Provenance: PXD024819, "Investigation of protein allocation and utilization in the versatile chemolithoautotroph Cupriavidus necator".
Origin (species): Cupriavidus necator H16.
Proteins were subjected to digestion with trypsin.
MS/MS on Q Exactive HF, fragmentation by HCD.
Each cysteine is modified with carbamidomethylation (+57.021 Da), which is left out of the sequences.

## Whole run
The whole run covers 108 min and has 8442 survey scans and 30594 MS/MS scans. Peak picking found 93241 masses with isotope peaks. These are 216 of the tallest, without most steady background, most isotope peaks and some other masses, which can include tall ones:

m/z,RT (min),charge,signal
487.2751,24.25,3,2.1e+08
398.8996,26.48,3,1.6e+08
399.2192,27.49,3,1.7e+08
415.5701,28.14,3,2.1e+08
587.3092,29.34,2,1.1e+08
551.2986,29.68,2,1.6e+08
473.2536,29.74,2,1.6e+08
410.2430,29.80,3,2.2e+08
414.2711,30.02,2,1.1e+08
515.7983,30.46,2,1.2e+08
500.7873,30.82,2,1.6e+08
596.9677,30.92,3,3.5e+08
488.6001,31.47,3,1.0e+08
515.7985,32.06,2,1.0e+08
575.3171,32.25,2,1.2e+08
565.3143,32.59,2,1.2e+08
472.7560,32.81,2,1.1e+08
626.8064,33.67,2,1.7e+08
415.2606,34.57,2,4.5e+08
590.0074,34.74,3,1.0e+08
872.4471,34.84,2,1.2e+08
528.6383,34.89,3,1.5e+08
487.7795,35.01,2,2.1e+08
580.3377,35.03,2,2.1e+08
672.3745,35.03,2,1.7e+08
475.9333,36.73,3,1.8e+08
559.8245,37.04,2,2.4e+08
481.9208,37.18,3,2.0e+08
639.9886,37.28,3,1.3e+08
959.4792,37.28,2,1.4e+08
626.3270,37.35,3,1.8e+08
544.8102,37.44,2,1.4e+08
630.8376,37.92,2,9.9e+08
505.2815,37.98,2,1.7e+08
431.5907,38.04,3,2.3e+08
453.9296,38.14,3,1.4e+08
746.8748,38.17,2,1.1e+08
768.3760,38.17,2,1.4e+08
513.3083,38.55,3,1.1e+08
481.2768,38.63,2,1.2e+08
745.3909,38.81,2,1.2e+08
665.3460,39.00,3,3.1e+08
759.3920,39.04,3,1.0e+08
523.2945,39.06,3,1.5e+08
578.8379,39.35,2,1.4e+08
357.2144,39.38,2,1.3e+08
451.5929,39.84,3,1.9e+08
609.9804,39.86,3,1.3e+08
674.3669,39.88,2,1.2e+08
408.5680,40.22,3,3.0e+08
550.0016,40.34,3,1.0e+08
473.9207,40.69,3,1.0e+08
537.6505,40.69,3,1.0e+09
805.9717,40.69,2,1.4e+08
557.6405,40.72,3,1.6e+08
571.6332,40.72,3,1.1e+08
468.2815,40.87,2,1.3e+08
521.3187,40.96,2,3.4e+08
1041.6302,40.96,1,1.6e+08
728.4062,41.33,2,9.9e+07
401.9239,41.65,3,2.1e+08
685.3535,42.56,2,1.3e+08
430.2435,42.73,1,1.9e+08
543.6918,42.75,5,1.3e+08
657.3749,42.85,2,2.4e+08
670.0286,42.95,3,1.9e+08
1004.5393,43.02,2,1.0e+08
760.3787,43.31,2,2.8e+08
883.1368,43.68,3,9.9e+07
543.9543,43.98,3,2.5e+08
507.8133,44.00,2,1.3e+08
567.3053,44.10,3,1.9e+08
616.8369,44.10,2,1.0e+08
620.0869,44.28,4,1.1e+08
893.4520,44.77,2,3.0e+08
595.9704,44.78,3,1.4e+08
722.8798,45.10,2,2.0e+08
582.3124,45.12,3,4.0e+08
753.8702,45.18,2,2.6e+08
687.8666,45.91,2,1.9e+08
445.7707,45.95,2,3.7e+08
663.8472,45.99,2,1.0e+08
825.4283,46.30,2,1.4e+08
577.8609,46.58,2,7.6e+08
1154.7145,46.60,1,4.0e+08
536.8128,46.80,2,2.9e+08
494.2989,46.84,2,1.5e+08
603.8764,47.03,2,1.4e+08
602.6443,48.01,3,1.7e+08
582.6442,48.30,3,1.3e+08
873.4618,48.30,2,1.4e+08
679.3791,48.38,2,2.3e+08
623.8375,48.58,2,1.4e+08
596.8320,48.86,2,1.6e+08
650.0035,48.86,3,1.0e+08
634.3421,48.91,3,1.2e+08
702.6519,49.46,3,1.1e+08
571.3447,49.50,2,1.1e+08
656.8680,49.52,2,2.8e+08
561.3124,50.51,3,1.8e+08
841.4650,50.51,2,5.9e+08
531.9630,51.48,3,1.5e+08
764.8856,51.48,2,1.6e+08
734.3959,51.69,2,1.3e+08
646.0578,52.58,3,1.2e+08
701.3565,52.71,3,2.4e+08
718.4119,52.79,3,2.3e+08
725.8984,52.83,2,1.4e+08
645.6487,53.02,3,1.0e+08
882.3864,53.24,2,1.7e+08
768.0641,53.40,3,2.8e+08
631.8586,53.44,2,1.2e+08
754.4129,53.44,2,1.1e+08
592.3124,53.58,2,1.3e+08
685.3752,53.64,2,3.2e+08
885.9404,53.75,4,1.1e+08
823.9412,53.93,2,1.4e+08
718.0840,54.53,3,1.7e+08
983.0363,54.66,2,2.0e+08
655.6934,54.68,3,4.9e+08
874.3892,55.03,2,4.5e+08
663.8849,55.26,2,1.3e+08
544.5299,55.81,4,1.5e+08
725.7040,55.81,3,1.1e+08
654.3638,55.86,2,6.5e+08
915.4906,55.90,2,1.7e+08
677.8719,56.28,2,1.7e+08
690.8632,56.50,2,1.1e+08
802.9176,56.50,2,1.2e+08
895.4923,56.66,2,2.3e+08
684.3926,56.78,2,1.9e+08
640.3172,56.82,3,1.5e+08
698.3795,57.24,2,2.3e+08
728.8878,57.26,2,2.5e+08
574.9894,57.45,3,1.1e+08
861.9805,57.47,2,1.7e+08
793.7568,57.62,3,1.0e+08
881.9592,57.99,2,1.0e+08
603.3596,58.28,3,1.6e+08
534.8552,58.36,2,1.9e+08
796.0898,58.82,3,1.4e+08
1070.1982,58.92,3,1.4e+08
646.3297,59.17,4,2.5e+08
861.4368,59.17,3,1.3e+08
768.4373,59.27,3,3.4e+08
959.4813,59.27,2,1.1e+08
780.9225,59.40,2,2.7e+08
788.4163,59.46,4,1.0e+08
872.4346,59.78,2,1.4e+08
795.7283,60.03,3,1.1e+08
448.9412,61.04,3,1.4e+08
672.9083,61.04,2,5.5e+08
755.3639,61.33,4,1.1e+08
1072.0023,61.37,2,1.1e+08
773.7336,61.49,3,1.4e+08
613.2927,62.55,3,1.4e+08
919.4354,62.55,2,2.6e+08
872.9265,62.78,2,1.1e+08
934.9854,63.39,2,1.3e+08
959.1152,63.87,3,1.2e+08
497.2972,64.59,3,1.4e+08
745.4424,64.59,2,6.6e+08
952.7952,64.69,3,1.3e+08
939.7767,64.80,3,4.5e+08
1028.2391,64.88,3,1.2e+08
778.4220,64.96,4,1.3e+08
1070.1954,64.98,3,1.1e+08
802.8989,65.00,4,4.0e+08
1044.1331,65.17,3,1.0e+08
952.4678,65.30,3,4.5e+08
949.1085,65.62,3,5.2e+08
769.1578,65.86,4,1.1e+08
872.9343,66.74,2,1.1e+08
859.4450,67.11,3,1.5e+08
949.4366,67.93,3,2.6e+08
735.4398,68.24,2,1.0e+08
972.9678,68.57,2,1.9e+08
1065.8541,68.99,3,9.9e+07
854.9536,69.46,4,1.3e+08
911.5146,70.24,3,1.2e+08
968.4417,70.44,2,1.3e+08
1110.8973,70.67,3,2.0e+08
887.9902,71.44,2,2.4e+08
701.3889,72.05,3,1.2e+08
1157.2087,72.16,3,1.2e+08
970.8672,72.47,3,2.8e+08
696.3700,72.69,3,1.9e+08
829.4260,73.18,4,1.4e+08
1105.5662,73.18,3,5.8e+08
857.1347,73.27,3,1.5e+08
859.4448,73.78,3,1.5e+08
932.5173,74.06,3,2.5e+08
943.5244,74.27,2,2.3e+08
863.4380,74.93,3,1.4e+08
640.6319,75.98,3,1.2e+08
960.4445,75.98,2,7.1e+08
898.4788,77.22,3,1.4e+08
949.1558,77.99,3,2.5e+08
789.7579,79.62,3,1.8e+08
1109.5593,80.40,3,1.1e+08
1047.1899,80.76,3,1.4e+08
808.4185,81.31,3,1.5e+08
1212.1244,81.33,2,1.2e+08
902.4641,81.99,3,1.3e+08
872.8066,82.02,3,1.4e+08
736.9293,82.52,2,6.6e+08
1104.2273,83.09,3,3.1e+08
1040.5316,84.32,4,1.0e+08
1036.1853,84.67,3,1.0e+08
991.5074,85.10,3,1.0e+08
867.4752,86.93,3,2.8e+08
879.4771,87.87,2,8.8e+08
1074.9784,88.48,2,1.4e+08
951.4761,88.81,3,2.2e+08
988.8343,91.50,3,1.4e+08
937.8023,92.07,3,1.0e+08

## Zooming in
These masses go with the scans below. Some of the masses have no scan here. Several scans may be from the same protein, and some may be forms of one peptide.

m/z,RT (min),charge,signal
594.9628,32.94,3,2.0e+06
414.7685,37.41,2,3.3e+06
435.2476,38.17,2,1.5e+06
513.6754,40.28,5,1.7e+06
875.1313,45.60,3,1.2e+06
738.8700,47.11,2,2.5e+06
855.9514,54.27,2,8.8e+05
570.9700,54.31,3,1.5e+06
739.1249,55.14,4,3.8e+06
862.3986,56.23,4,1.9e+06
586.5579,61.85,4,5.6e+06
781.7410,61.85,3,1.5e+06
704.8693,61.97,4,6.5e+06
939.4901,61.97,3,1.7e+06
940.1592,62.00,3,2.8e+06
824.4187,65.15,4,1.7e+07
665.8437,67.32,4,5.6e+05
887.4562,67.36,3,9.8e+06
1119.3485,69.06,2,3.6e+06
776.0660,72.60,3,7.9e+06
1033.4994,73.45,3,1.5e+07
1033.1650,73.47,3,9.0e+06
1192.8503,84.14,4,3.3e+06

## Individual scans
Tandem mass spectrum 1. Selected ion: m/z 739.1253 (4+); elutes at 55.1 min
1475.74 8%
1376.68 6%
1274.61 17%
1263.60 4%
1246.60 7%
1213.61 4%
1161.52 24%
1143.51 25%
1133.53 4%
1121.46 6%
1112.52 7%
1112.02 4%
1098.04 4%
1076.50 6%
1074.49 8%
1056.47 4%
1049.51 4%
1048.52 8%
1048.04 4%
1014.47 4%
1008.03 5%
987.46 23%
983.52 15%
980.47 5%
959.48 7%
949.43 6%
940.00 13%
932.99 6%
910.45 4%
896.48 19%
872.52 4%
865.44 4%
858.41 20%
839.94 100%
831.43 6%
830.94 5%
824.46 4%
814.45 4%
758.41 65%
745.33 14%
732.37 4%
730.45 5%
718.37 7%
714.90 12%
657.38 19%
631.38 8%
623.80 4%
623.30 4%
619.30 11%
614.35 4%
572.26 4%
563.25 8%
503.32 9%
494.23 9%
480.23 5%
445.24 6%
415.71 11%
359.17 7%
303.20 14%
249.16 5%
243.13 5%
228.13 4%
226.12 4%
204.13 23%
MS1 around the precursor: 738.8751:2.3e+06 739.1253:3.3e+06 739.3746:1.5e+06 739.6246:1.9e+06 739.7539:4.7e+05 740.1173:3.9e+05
Fragment matches: 839.94 y16++; 758.41 y15++; 1143.51 b9-H2O; 1161.52 b9; 204.13 y2; 987.46 b7; 858.41 b6; 657.38 y13++; 896.48 y17++; 1274.61 b10; 983.52 y19++; 745.33 b5; 303.20 y3; 940.00 y18++; 714.90 y14++; 494.23 b7++; 503.32 y5; 631.38 y6; 1074.49 b8; 1246.60 a10; 1112.52 b19++ isotope; 831.43 y16-NH3++; 1076.50 b18++; 243.13 int(LE); 730.45 y7; 830.94 y16-H2O++; 572.26 b9-H2O++; 1112.02 b19++; 614.35 y6-NH3; 1133.53 a9; 1048.04 y20++; 228.13 int(VQ); 872.52 y9
Candidates: {"FDRYYLESSLYSDGRVEAAVQSLVGK selected as M+1": 0.99}

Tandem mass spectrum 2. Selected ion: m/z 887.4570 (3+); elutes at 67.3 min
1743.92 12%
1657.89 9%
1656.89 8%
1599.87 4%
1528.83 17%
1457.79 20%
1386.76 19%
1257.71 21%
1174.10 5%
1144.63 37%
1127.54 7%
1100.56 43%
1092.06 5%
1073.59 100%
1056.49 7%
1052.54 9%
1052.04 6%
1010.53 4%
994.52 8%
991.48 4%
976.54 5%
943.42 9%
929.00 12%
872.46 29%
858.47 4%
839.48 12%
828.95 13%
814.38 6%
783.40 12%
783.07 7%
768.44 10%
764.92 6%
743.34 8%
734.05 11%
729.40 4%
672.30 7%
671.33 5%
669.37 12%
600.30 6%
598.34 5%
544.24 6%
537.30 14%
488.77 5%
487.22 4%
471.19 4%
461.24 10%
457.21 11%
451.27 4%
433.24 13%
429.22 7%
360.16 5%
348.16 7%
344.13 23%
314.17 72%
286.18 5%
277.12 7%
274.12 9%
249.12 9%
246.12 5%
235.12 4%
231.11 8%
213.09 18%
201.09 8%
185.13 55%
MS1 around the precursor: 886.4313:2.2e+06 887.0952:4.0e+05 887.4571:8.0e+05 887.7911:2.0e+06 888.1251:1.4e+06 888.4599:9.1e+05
Fragment matches: 1073.59 y9; 314.17 b3; 185.13 b2; 1100.56 y21++; 1144.63 y10; 872.46 y17++; 344.13 int(PDM); 1257.71 y11; 1457.79 y13; 1386.76 y12; 213.09 int(PD); 1528.83 y14; 537.30 y9++; 828.95 y16++; 433.24 a4; 839.48 y7; 669.37 y5; 929.00 y18++; 783.40 y22+++ isotope; 1743.92 y17; 457.21 int(PDML); 768.44 y6; 461.24 b4; 1657.89 y16 isotope; 1052.54 y20++ isotope; 249.12 int(EF-CO); 201.09 int(AE); 994.52 y19++; 1656.89 y16; 783.07 y22+++; 277.12 int(EF); 348.16 int(AEF); 1052.04 y20++; 544.24 int(PDMLS); 764.92 y14++; 1174.10 y22++; 488.77 y8++; 598.34 y4; 286.18 a3; 976.54 y8; 1092.06 y21-NH3++; 360.16 int(FPD); 729.40 y13++; 451.27 y3; 1599.87 y15; 235.12 int(PH)
Candidates: {"LAEFPDMLSGAAAELAPHAVAFYLR": 0.99}

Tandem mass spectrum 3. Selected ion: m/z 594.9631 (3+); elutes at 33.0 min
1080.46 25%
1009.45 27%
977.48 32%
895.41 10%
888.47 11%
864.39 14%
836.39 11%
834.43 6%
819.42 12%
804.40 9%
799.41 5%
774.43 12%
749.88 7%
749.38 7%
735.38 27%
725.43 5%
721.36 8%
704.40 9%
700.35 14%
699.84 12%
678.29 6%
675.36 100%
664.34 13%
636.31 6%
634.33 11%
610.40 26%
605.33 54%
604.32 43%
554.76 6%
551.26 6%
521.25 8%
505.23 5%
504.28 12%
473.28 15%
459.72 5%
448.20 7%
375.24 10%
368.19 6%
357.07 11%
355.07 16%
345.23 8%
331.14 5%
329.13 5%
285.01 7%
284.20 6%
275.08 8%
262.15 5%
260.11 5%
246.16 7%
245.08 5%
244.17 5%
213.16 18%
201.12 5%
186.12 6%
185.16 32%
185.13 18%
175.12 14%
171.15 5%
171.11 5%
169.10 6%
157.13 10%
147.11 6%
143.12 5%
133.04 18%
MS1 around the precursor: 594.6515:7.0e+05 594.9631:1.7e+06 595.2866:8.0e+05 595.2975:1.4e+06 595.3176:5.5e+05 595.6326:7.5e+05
Fragment matches: 675.36 y6; 604.32 y5; 1009.45 b10; 735.38 b8; 133.04 imm. C(cam); 473.28 y4; 175.12 y1; 664.34 b7; 774.43 y7; 888.47 y8; 895.41 b9; 345.23 y3; 246.16 y2; 448.20 b9++; 554.76 b11++; 368.19 b8++; 551.26 b6; 331.14 int(AMQ); 143.12 a2; 505.23 b10++; 171.11 b2
Candidates: {"VAAHGDLACNVAMQVAR": 0.99}
Probable second peptide in the scan: NRYSISDEDVTELSR (3+, m/z 595.29): 262.15 y2; 375.24 y3; 504.28 y4; 521.25 b4; 605.33 y5; 634.33 b5; 721.36 b6; 819.42 y7; 836.39 b7; 1080.46 b9

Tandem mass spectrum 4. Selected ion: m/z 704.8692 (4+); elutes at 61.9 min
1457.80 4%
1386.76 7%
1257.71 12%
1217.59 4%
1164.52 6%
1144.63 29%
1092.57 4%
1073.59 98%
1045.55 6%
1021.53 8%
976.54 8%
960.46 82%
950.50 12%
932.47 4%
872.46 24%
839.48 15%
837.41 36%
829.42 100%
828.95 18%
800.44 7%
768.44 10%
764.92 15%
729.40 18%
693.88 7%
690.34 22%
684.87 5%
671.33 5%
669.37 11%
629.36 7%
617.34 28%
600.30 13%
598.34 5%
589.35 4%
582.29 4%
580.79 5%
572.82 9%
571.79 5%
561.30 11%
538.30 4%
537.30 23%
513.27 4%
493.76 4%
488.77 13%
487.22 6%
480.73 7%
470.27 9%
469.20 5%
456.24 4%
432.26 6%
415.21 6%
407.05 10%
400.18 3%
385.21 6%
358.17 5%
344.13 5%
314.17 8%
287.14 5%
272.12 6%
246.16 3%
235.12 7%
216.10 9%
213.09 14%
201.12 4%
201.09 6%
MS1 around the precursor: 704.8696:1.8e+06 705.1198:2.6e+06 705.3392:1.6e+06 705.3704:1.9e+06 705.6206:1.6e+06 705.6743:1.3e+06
Relative to scan 2, the neutral mass is about 156.10 Da heavier. Recurring here: that scan's y10, y11, y12, y13, y13++, y14++, y16++ and y17++. Shifted by that mass: scan 2's b3 to 470.27 (b4 here), b4 to 617.34 (b5 here).
Fragment matches: 829.42 b7; 1073.59 y9; 960.46 b8; 1144.63 y10; 617.34 b5; 872.46 y17++; 537.30 y9++; 729.40 y13++; 828.95 y16++; 839.48 y7; 764.92 y14++; 213.09 int(PD); 488.77 y8++; 600.30 b11-H2O++; 1257.71 y11; 669.37 y5; 768.44 y6; 470.27 b4; 572.82 y10++; 216.10 int(SGA); 314.17 int(LAE); 976.54 y8; 629.36 y11++; 1386.76 y12; 693.88 y12++; 800.44 y15++; 480.73 b8++; 235.12 int(PH); 201.09 int(AE); 385.21 int(AAEL); 272.12 int(AAE); 415.21 b7++; 684.87 y12-H2O++; 580.79 b10++; 344.13 int(PDM); 671.33 b13-H2O++; 287.14 int(SGAA); 598.34 y4; 571.79 b10-H2O++; 1457.80 y13; 589.35 a5; 201.12 int(LS); 932.47 a8; 1217.59 b11
Candidates: {"RLAEFPDMLSGAAAELAPHAVAFYLR": 0.99}
Probable second peptide in the scan: SDLQTNESFAALFEESVAR (3+, m/z 705.34): 246.16 y2; 432.26 y4; 561.30 y5; 690.34 y6; 837.41 y7; 950.50 y8; 1021.53 y9; 1092.57 y10; 1164.52 b11

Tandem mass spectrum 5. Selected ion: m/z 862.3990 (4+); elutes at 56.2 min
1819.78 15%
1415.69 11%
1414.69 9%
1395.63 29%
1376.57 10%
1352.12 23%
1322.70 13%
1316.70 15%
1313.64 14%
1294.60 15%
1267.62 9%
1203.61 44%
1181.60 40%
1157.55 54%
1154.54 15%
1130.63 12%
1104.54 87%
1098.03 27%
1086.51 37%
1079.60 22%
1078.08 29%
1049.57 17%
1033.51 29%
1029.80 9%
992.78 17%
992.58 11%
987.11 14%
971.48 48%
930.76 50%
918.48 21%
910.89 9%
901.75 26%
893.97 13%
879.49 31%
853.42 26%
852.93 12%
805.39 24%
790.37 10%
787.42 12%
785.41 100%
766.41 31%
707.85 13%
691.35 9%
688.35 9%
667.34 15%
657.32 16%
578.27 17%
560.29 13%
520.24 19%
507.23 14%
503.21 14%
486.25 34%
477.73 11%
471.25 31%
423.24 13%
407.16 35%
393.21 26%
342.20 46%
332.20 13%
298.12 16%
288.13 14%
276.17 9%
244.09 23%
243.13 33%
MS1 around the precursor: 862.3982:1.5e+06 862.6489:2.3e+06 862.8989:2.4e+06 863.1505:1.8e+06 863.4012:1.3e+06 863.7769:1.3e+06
Fragment matches: 785.41 y6; 1157.55 y9; 930.76 y25+++; 971.48 y7; 342.20 b3; 1086.51 y8; 486.25 y7++; 243.13 int(IE); 471.25 b4; 1395.63 y25++; 901.75 y24+++; 393.21 y6++; 1352.12 y24++; 992.78 y26+++; 657.32 b5; 1294.60 y23++; 1313.64 y11; 423.24 y3; 560.29 y4; 707.85 y12++; 1415.69 y12 isotope; 477.73 y7-NH3++; 688.35 y5; 1414.69 y12; 276.17 y2
Candidates: {"DLIEWSN(deam)GGDETIRGCLDTGVADWPQHFTR": 0.95}

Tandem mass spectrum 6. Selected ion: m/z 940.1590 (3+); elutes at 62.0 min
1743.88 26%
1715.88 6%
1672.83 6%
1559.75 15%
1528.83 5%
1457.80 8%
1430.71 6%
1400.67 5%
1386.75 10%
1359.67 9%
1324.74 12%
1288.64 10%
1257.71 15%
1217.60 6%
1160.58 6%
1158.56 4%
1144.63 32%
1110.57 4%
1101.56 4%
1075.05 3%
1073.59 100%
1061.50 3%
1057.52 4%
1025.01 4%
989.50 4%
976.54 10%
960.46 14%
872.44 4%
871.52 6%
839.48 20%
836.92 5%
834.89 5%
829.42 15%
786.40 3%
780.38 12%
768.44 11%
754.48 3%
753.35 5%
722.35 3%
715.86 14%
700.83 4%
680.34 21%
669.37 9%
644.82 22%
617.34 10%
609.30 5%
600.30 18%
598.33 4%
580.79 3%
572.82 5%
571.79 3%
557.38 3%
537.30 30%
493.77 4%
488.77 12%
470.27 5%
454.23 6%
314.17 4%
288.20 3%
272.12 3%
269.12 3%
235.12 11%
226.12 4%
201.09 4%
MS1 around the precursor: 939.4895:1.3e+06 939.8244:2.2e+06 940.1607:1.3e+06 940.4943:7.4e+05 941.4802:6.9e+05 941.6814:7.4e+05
Fragment matches: 1073.59 y9; 1144.63 y10; 537.30 y9++; 1743.88 b17; 644.82 b12++; 680.34 b13++; 839.48 y7; 600.30 b11-H2O++; 829.42 b7; 1257.71 y11; 1559.75 b15; 960.46 b8; 715.86 b14++; 780.38 b15++; 488.77 y8++; 235.12 int(PH); 768.44 y6; 617.34 b5; 1288.64 b12; 1386.75 y12; 976.54 y8; 669.37 y5; 1359.67 b13; 1457.80 y13; 1672.83 b16; 1430.71 b14; 1217.60 b11; 1160.58 b10; 1715.88 a17; 470.27 b4; 836.92 b16++; 572.82 y10++; 609.30 b11++; 1528.83 y14; 201.09 int(AE); 1025.01 b20++; 872.44 b17++; 989.50 b19++; 598.33 y4; 1101.56 b22-NH3++; 314.17 int(LAE); 571.79 b10-H2O++; 580.79 b10++; 272.12 int(AAE); 288.20 y2
Candidates: {"RLAEFPDMLSGAAAELAPHAVAFYLR selected as M+2": 0.99}

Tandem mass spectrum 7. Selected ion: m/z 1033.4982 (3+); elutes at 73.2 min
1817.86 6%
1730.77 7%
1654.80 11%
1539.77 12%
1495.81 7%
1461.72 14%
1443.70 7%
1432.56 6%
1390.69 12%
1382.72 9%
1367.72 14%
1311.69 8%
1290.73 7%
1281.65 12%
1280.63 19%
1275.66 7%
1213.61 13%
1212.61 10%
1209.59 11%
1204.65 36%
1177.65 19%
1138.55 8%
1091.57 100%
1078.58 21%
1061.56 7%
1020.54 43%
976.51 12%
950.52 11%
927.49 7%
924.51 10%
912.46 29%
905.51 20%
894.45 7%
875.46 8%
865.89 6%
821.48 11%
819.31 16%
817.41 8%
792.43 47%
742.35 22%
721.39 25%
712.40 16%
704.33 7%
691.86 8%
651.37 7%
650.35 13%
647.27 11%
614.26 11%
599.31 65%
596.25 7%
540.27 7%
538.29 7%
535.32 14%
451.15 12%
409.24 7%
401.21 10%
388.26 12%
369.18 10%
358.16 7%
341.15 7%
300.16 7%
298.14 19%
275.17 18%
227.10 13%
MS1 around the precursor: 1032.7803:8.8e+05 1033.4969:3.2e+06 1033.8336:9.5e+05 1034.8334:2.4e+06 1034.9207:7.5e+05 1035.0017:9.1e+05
Fragment matches: 1091.57 y11; 792.43 y8; 1020.54 y10; 1204.65 y12; 912.46 b9; 721.39 y7; 905.51 y9; 298.14 int(PEA); 1280.63 b13; 275.17 y3; 1367.72 y13; 535.32 y5; 650.35 y6; 227.10 int(PE); 388.26 y4; 1539.77 y15; 451.15 int(YN(deam)GD); 647.27 int(PEAAYN(deam)); 1209.59 b12; 1654.80 y16; 614.26 int(PGDASW); 369.18 int(PEAA); 1138.55 b11; 300.16 int(IAD); 1730.77 b17; 894.45 b9-H2O; 341.15 int(PGDA); 1443.70 b14; 1817.86 y17; 865.89 b17++
Candidates: {"GLKPGDASWPEAAYN(deam)GDYIADIAADFLAGK selected as M+1": 0.90}

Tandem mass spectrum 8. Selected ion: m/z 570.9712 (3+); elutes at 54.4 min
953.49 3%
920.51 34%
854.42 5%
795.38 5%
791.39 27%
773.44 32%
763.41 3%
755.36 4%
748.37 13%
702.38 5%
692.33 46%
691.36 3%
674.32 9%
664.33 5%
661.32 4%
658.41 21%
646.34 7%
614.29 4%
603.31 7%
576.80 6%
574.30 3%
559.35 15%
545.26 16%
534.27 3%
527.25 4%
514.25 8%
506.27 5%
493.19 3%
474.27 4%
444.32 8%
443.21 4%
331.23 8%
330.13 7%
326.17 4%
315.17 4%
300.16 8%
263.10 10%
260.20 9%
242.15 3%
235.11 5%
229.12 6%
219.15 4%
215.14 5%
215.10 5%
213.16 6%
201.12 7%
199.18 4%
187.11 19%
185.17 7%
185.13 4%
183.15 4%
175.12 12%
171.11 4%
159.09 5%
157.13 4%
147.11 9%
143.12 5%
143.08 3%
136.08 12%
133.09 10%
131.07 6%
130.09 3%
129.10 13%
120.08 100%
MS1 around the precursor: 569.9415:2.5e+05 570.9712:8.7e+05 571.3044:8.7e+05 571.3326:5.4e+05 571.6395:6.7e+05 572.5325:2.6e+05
Fragment matches: 120.08 imm. F; 692.33 b6; 920.51 y8; 773.44 y7; 791.39 b7; 658.41 y6; 187.11 int(DV-CO); 545.26 b5; 559.35 y5; 129.10 y1-H2O; 263.10 int(FD); 147.11 y1; 674.32 b6-H2O; 260.20 y2; 444.32 y4; 300.16 int(DLA); 331.23 y3; 201.12 int(DL-CO); 330.13 int(DVD); 229.12 int(DL); 664.33 a6; 235.11 int(FD-CO); 215.10 int(DV); 185.13 int(LA); 527.25 b9++; 157.13 int(LA-CO); 315.17 b3; 443.21 int(DVDL); 130.09 y1-NH3; 493.19 int(DTEF)
Candidates: {"KADTEFVFDVDLALK": 0.99}

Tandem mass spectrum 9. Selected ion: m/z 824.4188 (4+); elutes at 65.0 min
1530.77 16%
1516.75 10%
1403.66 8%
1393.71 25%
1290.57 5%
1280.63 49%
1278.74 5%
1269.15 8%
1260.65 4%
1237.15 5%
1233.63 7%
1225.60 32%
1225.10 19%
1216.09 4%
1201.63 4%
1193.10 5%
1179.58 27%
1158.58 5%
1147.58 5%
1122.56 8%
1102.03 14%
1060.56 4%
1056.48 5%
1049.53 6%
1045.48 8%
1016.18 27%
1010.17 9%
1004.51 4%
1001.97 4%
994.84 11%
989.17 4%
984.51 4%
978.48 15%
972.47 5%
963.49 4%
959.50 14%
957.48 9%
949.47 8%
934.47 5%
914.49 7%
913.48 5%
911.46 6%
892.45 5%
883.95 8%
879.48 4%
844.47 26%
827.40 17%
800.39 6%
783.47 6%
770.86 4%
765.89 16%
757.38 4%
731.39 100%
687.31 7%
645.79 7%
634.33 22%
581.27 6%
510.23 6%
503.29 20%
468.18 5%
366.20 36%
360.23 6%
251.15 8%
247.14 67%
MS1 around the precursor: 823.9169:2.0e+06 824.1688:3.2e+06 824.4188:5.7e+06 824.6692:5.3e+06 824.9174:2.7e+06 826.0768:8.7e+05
Fragment matches: none made
Candidates: unidentified

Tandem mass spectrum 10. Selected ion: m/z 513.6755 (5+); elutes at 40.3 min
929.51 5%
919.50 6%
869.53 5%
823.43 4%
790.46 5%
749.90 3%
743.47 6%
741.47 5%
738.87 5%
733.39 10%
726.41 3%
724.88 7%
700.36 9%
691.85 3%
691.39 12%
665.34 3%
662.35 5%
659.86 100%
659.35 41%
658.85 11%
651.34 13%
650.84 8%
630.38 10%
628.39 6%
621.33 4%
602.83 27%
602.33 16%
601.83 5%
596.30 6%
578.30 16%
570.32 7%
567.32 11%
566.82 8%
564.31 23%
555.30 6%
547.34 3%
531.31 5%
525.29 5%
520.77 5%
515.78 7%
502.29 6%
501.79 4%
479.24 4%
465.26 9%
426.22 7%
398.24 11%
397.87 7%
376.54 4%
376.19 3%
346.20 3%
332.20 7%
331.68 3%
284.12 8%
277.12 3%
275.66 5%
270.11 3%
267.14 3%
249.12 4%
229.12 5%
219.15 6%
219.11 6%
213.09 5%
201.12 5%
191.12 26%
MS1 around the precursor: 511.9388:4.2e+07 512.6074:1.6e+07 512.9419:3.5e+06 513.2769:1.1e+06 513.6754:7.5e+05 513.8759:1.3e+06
Fragment matches: 564.31 y11++; 578.30 b6; 691.39 b7; 700.36 y14++; 465.26 y9++; 426.22 y4; 515.78 y10++; 555.30 y11-H2O++; 919.50 b9; 525.29 y5; 790.46 b8; 662.35 y6; 929.51 y9; 376.54 y11+++; 479.24 b5; 621.33 y12++; 823.43 y16++; 331.68 y6++; 691.85 y14-NH3++; 346.20 b7++; 749.90 y15++; 376.19 int(VEF)
Candidates: {"GVHGQVLVEFVSANPTGPLHVGHGR": 0.99}
Probable second peptide in the scan: KPVVGFIAGVTAPPGK (3+, m/z 513.31): 398.24 y4; 570.32 y6; 628.39 b6; 726.41 y8; 741.47 b7; 869.53 b9

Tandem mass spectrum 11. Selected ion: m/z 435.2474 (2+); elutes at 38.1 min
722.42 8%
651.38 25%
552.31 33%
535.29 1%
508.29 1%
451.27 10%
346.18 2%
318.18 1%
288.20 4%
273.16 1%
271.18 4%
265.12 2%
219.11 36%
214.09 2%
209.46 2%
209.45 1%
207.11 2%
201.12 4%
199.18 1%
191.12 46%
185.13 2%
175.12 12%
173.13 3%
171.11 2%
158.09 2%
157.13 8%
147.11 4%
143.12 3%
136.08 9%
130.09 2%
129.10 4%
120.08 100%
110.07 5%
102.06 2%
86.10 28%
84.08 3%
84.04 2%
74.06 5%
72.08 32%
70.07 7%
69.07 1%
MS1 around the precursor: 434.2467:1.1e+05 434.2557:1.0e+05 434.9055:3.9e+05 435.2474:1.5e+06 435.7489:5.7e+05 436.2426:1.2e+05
Fragment matches: 120.08 imm. F; 191.12 a2; 219.11 b2; 552.31 y4; 72.08 imm. V; 86.10 imm. L/I; 651.38 y5; 175.12 y1; 451.27 y3; 136.08 imm. Y; 722.42 y6; 74.06 imm. T; 271.18 y2-NH3; 201.12 int(VT); 288.20 y2; 143.12 int(AV-CO); 173.13 int(VT-CO); 265.12 int(TY); 158.09 y1-NH3; 171.11 int(AV); 535.29 y4-NH3; 318.18 b3
Candidates: {"FAVTYLR": 0.99}

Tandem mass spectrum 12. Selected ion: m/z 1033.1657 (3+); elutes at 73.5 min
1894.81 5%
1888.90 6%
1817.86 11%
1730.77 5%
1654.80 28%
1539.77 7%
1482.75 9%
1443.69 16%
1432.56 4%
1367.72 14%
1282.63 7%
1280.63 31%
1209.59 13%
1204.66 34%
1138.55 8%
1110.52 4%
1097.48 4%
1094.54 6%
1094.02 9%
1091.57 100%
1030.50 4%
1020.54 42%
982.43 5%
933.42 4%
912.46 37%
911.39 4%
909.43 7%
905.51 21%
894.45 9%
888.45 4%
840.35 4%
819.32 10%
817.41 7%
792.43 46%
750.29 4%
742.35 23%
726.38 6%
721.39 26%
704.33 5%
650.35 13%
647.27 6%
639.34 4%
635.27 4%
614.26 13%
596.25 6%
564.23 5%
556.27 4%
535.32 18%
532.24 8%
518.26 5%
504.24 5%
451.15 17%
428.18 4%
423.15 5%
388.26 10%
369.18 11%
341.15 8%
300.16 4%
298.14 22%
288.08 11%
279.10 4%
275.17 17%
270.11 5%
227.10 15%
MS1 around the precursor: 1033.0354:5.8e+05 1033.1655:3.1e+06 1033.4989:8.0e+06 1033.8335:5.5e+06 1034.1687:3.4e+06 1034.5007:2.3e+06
Fragment matches: 1091.57 y11; 792.43 y8; 1020.54 y10; 912.46 b9; 1204.66 y12; 1280.63 b13; 1654.80 y16; 721.39 y7; 298.14 int(PEA); 905.51 y9; 535.32 y5; 451.15 int(YN(deam)GD); 275.17 y3; 1443.69 b14; 227.10 int(PE); 1367.72 y13; 614.26 int(PGDASW); 650.35 y6; 1209.59 b12; 1817.86 y17; 369.18 int(PEAA); 288.08 int(N(deam)GD); 388.26 y4; 894.45 b9-H2O; 1482.75 y14; 341.15 int(PGDA); 1138.55 b11; 532.24 int(PEAAY); 1539.77 y15; 909.43 y17++; 647.27 int(PEAAYN(deam)); 1888.90 y18; 726.38 b8; 1730.77 b17; 270.11 int(PGD); 428.18 int(PGDAS); 300.16 int(IAD); 279.10 int(YN(deam)); 639.34 b7
Candidates: {"GLKPGDASWPEAAYN(deam)GDYIADIAADFLAGK": 0.98}

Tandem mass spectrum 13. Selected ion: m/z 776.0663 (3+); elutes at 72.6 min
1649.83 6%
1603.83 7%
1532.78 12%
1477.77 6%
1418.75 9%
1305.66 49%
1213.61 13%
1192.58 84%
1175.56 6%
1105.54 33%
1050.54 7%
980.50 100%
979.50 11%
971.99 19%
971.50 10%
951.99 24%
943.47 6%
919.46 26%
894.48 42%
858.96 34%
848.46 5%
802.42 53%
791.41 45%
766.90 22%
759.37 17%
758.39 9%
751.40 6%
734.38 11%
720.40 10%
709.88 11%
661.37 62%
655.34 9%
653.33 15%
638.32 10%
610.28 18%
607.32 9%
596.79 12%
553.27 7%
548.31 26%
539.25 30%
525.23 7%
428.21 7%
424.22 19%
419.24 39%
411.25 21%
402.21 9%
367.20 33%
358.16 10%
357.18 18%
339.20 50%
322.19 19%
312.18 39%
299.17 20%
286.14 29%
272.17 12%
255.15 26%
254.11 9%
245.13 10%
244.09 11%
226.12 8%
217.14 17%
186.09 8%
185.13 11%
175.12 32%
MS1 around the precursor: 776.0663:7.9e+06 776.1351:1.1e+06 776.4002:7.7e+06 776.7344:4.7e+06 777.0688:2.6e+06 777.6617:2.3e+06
Fragment matches: 980.50 y17++; 1192.58 y9; 802.42 y13++; 339.20 a4; 1305.66 y10; 791.41 y6; 894.48 y15++; 312.18 y2; 858.96 y14++; 1105.54 y8; 367.20 b4; 175.12 y1; 539.25 b6; 286.14 int(LGD); 919.46 y7; 548.31 y4; 951.99 y16++; 766.90 y12++; 411.25 y3; 299.17 int(LAN); 424.22 b5; 971.99 y17-NH3++; 357.18 int(ALGD); 610.28 b7; 653.33 y10++; 596.79 y9++; 1532.78 y12; 244.09 int(GDA); 709.88 y11++; 185.13 int(AL); 734.38 y5; 971.50 y17-H2O++; 254.11 b3; 1418.75 y11; 758.39 y12-NH3++; 186.09 int(AN); 226.12 a3; 1603.83 y13; 553.27 y8++; 943.47 y16-NH3++; 1175.56 y9-NH3
Candidates: {"(pyro)-QAALGDALANLLSWQGWHVHR": 0.99}

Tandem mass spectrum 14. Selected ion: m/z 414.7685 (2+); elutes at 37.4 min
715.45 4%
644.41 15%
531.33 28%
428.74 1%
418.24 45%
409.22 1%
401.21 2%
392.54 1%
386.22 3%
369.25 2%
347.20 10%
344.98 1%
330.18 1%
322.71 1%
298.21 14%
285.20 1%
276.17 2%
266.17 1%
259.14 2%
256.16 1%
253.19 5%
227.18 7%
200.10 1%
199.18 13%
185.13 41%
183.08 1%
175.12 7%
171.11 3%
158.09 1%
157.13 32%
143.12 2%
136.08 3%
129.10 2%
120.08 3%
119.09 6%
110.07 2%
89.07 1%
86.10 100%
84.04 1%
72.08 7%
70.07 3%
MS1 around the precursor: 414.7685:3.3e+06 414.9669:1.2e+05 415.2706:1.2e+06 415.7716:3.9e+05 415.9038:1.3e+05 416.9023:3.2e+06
Fragment matches: 86.10 imm. L/I; 418.24 y4; 185.13 b2; 157.13 a2; 531.33 y5; 644.41 y6; 298.21 b3; 199.18 int(LL-CO); 347.20 y3; 175.12 y1; 227.18 int(LL); 715.45 y7; 276.17 y2; 401.21 y4-NH3; 259.14 y2-NH3; 369.25 int(ALLA); 330.18 y3-NH3; 158.09 y1-NH3; 322.71 y6++; 266.17 y5++; 256.16 int(LAA)
Candidates: {"LALLAATR": 0.98}

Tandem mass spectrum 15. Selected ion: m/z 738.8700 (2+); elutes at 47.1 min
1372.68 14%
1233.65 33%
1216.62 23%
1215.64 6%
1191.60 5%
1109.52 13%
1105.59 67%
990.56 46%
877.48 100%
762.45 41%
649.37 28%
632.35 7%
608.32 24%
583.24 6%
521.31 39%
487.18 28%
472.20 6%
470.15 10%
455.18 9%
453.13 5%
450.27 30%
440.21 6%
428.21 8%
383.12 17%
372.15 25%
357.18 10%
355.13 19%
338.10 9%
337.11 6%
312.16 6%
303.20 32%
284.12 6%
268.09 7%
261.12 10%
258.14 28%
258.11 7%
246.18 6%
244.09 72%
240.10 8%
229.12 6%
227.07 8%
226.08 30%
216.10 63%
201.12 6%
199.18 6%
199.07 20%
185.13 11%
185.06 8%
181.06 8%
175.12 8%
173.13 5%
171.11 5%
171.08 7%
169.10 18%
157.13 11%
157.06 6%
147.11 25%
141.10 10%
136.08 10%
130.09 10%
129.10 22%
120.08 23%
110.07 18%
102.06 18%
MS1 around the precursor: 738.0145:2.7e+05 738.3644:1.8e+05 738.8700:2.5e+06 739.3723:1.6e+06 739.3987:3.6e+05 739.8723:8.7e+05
Fragment matches: 877.48 y8; 244.09 b2; 1105.59 y10; 216.10 a2; 990.56 y9; 762.45 y7; 521.31 y5; 1233.65 y11; 303.20 y3; 450.27 y4; 226.08 b2-H2O; 649.37 y6; 487.18 b4; 147.11 y1; 372.15 b3; 608.32 y11-H2O++; 120.08 imm. F; 1216.62 y11-NH3; 129.10 y1-H2O; 355.13 b3-NH3; 102.06 imm. E; 357.18 int(QDI); 470.15 b4-NH3; 130.09 y1-NH3; 240.10 int(EQ-H2O); 428.21 int(DLQA); 227.07 b2-NH3; 632.35 y6-NH3; 258.11 int(EQ); 201.12 int(DI-CO); 1215.64 y11-H2O; 229.12 int(DI); 472.20 int(QDID); 246.18 y2; 583.24 b5-NH3
Candidates: {"NEQDIDLQAFGVK": 0.99}

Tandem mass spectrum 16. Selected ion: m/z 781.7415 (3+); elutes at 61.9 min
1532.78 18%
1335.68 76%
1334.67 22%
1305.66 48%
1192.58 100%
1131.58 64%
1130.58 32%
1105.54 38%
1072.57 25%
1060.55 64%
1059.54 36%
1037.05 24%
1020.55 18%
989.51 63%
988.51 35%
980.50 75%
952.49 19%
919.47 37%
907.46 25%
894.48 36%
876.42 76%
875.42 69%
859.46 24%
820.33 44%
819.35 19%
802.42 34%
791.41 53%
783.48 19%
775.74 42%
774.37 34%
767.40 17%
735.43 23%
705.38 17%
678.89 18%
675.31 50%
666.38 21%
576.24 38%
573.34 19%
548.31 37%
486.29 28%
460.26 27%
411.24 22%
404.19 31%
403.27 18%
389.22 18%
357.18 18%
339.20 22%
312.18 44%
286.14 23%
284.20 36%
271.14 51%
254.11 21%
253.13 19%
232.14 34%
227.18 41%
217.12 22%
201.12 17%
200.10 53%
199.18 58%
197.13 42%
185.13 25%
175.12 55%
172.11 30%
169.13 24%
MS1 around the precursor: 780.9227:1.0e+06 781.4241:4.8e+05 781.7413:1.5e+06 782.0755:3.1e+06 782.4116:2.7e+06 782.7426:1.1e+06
Compared with scan 13, the neutral mass is about 17.03 Da heavier. Shared peaks include scan 13's y7, y8, y9, y10, y12, y13++, y15++ and y17++. Shifted by that mass: that scan's b3 to 271.14.
Fragment matches: 1192.58 y9; 980.50 y17++; 175.12 y1; 200.10 b2; 791.41 y6; 271.14 b3; 1305.66 y10; 312.18 y2; 775.74 p-H2O+++; 1105.54 y8; 919.47 y7; 548.31 y4; 894.48 y15++; 802.42 y13++; 774.37 y6-NH3; 172.11 a2; 1072.57 y19++; 907.46 b10-H2O; 185.13 int(AL); 1037.05 y18++; 286.14 int(LGD); 411.24 y3; 254.11 b3-NH3; 253.13 b3-H2O; 1020.55 b11-H2O; 1532.78 y12; 357.18 int(ALGD); 201.12 int(LS)
Candidates: {"QAALGDALANLLSWQGWHVHR": 0.99}
Probable second peptide in the scan: ILGFAALTVVGDGDGR (2+, m/z 780.92): 227.18 b2; 232.14 y2; 284.20 b3; 404.19 y4; 573.34 b6; 576.24 y6; 675.31 y7; 875.42 y9; 988.51 y10; 1059.54 y11; 1130.58 y12; 1334.67 y14

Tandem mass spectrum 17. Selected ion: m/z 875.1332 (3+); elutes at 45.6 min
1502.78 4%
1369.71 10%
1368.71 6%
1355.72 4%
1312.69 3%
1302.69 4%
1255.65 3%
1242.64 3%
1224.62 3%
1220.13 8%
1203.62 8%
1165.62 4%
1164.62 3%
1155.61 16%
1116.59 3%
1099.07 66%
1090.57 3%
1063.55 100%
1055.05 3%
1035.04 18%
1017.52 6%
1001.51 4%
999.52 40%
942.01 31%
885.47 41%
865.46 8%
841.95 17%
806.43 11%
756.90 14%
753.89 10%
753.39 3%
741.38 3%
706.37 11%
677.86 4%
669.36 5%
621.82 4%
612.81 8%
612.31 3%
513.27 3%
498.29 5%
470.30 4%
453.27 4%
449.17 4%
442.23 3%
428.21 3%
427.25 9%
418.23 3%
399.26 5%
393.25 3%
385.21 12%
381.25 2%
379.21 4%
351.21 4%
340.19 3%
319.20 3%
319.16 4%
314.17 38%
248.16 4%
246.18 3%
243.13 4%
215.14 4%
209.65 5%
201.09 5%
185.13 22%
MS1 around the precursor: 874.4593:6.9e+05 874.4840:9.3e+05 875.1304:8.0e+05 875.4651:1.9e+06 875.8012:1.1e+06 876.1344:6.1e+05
Fragment matches: 1063.55 y22++; 1099.07 y23++; 885.47 y18++; 999.52 y20++; 314.17 b3; 942.01 y19++; 185.13 b2; 1035.04 y21++; 841.95 y17++; 1155.61 y24++; 756.90 y15++; 385.21 int(AELA); 806.43 y16++; 706.37 y14++; 427.25 b4; 1220.13 y25++; 201.09 int(AE); 399.26 a4; 498.29 b5; 470.30 a5; 677.86 y13++; 215.14 int(EL-CO); 243.13 int(EL); 1055.05 y22-NH3++; 741.38 b8; 1255.65 y26++
Candidates: {"LAELAGADLSAVTGPEASAQAQALGRR": 0.99}

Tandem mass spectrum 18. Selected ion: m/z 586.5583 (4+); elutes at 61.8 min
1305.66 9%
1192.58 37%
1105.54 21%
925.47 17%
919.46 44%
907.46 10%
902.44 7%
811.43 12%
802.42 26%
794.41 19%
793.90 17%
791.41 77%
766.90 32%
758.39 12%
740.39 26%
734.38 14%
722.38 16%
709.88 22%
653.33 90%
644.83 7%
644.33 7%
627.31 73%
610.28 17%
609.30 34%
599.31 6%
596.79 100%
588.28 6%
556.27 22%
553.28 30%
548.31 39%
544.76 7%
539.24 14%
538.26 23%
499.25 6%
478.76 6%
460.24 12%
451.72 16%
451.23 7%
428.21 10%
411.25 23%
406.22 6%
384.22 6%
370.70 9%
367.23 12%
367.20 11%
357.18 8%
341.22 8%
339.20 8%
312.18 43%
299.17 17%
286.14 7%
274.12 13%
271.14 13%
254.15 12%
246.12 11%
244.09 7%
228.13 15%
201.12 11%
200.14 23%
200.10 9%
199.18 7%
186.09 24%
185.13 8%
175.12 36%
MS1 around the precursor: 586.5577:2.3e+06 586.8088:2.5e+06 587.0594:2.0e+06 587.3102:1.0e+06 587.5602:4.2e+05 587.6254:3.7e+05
Same neutral mass as scan 16, in a different charge state and at about the same time. The peaks in common include that scan's y3, y4, y6, y7, y8, y9, y10 and y13++.
Fragment matches: 596.79 y9++; 653.33 y10++; 791.41 y6; 627.31 b7; 919.46 y7; 312.18 y2; 548.31 y4; 1192.58 y9; 175.12 y1; 609.30 b7-H2O; 766.90 y12++; 553.28 y8++; 740.39 b8; 802.42 y13++; 186.09 int(AN); 200.14 int(NL-CO); 411.25 y3; 538.26 b6-H2O; 709.88 y11++; 556.27 b6; 1105.54 y8; 794.41 b9-NH3; 793.90 y13-NH3++; 925.47 b10; 299.17 int(LAN); 610.28 b7-NH3; 451.72 y7-NH3++; 722.38 b8-H2O; 228.13 int(NL); 734.38 y5; 539.24 b6-NH3; 274.12 int(SW); 271.14 b3; 811.43 b9; 460.24 y7++; 758.39 y12-NH3++; 246.12 int(SW-CO); 201.12 int(LS); 367.20 b4-NH3; 907.46 b10-H2O; 200.10 b2; 1305.66 y10; 357.18 int(ALGD); 341.22 int(NLL); 185.13 int(AL); 544.76 y8-NH3++; 644.83 y10-H2O++ isotope; 286.14 int(LGD); 902.44 y7-NH3; 644.33 y10-H2O++; 244.09 int(GDA); 384.22 b4; 588.28 y9-NH3++; 599.31 a7
Candidates: {"QAALGDALANLLSWQGWHVHR": 0.99}

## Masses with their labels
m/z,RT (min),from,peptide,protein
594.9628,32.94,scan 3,VAAHGDLACNVAMQVAR,argS
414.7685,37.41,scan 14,LALLAATR,argS
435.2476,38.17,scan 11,FAVTYLR,argS
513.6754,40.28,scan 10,GVHGQVLVEFVSANPTGPLHVGHGR,argS
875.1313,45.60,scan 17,LAELAGADLSAVTGPEASAQAQALGRR,argS
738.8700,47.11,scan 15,NEQDIDLQAFGVK,argS
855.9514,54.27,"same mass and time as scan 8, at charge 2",KADTEFVFDVDLALK,argS
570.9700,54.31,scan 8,KADTEFVFDVDLALK,argS
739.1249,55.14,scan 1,FDRYYLESSLYSDGRVEAAVQSLVGK selected as M+1,argS
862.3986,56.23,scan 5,DLIEWSN(deam)GGDETIRGCLDTGVADWPQHFTR,argS
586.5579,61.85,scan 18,QAALGDALANLLSWQGWHVHR,argS
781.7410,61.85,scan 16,QAALGDALANLLSWQGWHVHR,argS
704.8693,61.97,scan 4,RLAEFPDMLSGAAAELAPHAVAFYLR,argS
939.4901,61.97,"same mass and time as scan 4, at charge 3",RLAEFPDMLSGAAAELAPHAVAFYLR,argS
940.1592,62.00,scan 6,RLAEFPDMLSGAAAELAPHAVAFYLR selected as M+2,argS
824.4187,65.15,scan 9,no label,-
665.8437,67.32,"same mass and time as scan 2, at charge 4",LAEFPDMLSGAAAELAPHAVAFYLR,argS
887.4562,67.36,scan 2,LAEFPDMLSGAAAELAPHAVAFYLR,argS
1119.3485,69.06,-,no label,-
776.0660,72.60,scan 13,(pyro)-QAALGDALANLLSWQGWHVHR,argS
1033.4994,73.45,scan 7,GLKPGDASWPEAAYN(deam)GDYIADIAADFLAGK selected as M+1,argS
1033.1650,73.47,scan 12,GLKPGDASWPEAAYN(deam)GDYIADIAADFLAGK,argS
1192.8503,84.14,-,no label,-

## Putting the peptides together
- Scans 1, 2, 3, 4, 5, 6, 7, 8, 10, 11, 12, 13, 14, 15, 16, 17 and 18: 13 peptides of Arginine--tRNA ligase (argS, Q0KFB0). These scans cover residues 37-53, 120-165, 189-218, 243-288, 403-432, 445-459, 492-543 and 570-577 of its 595 residues.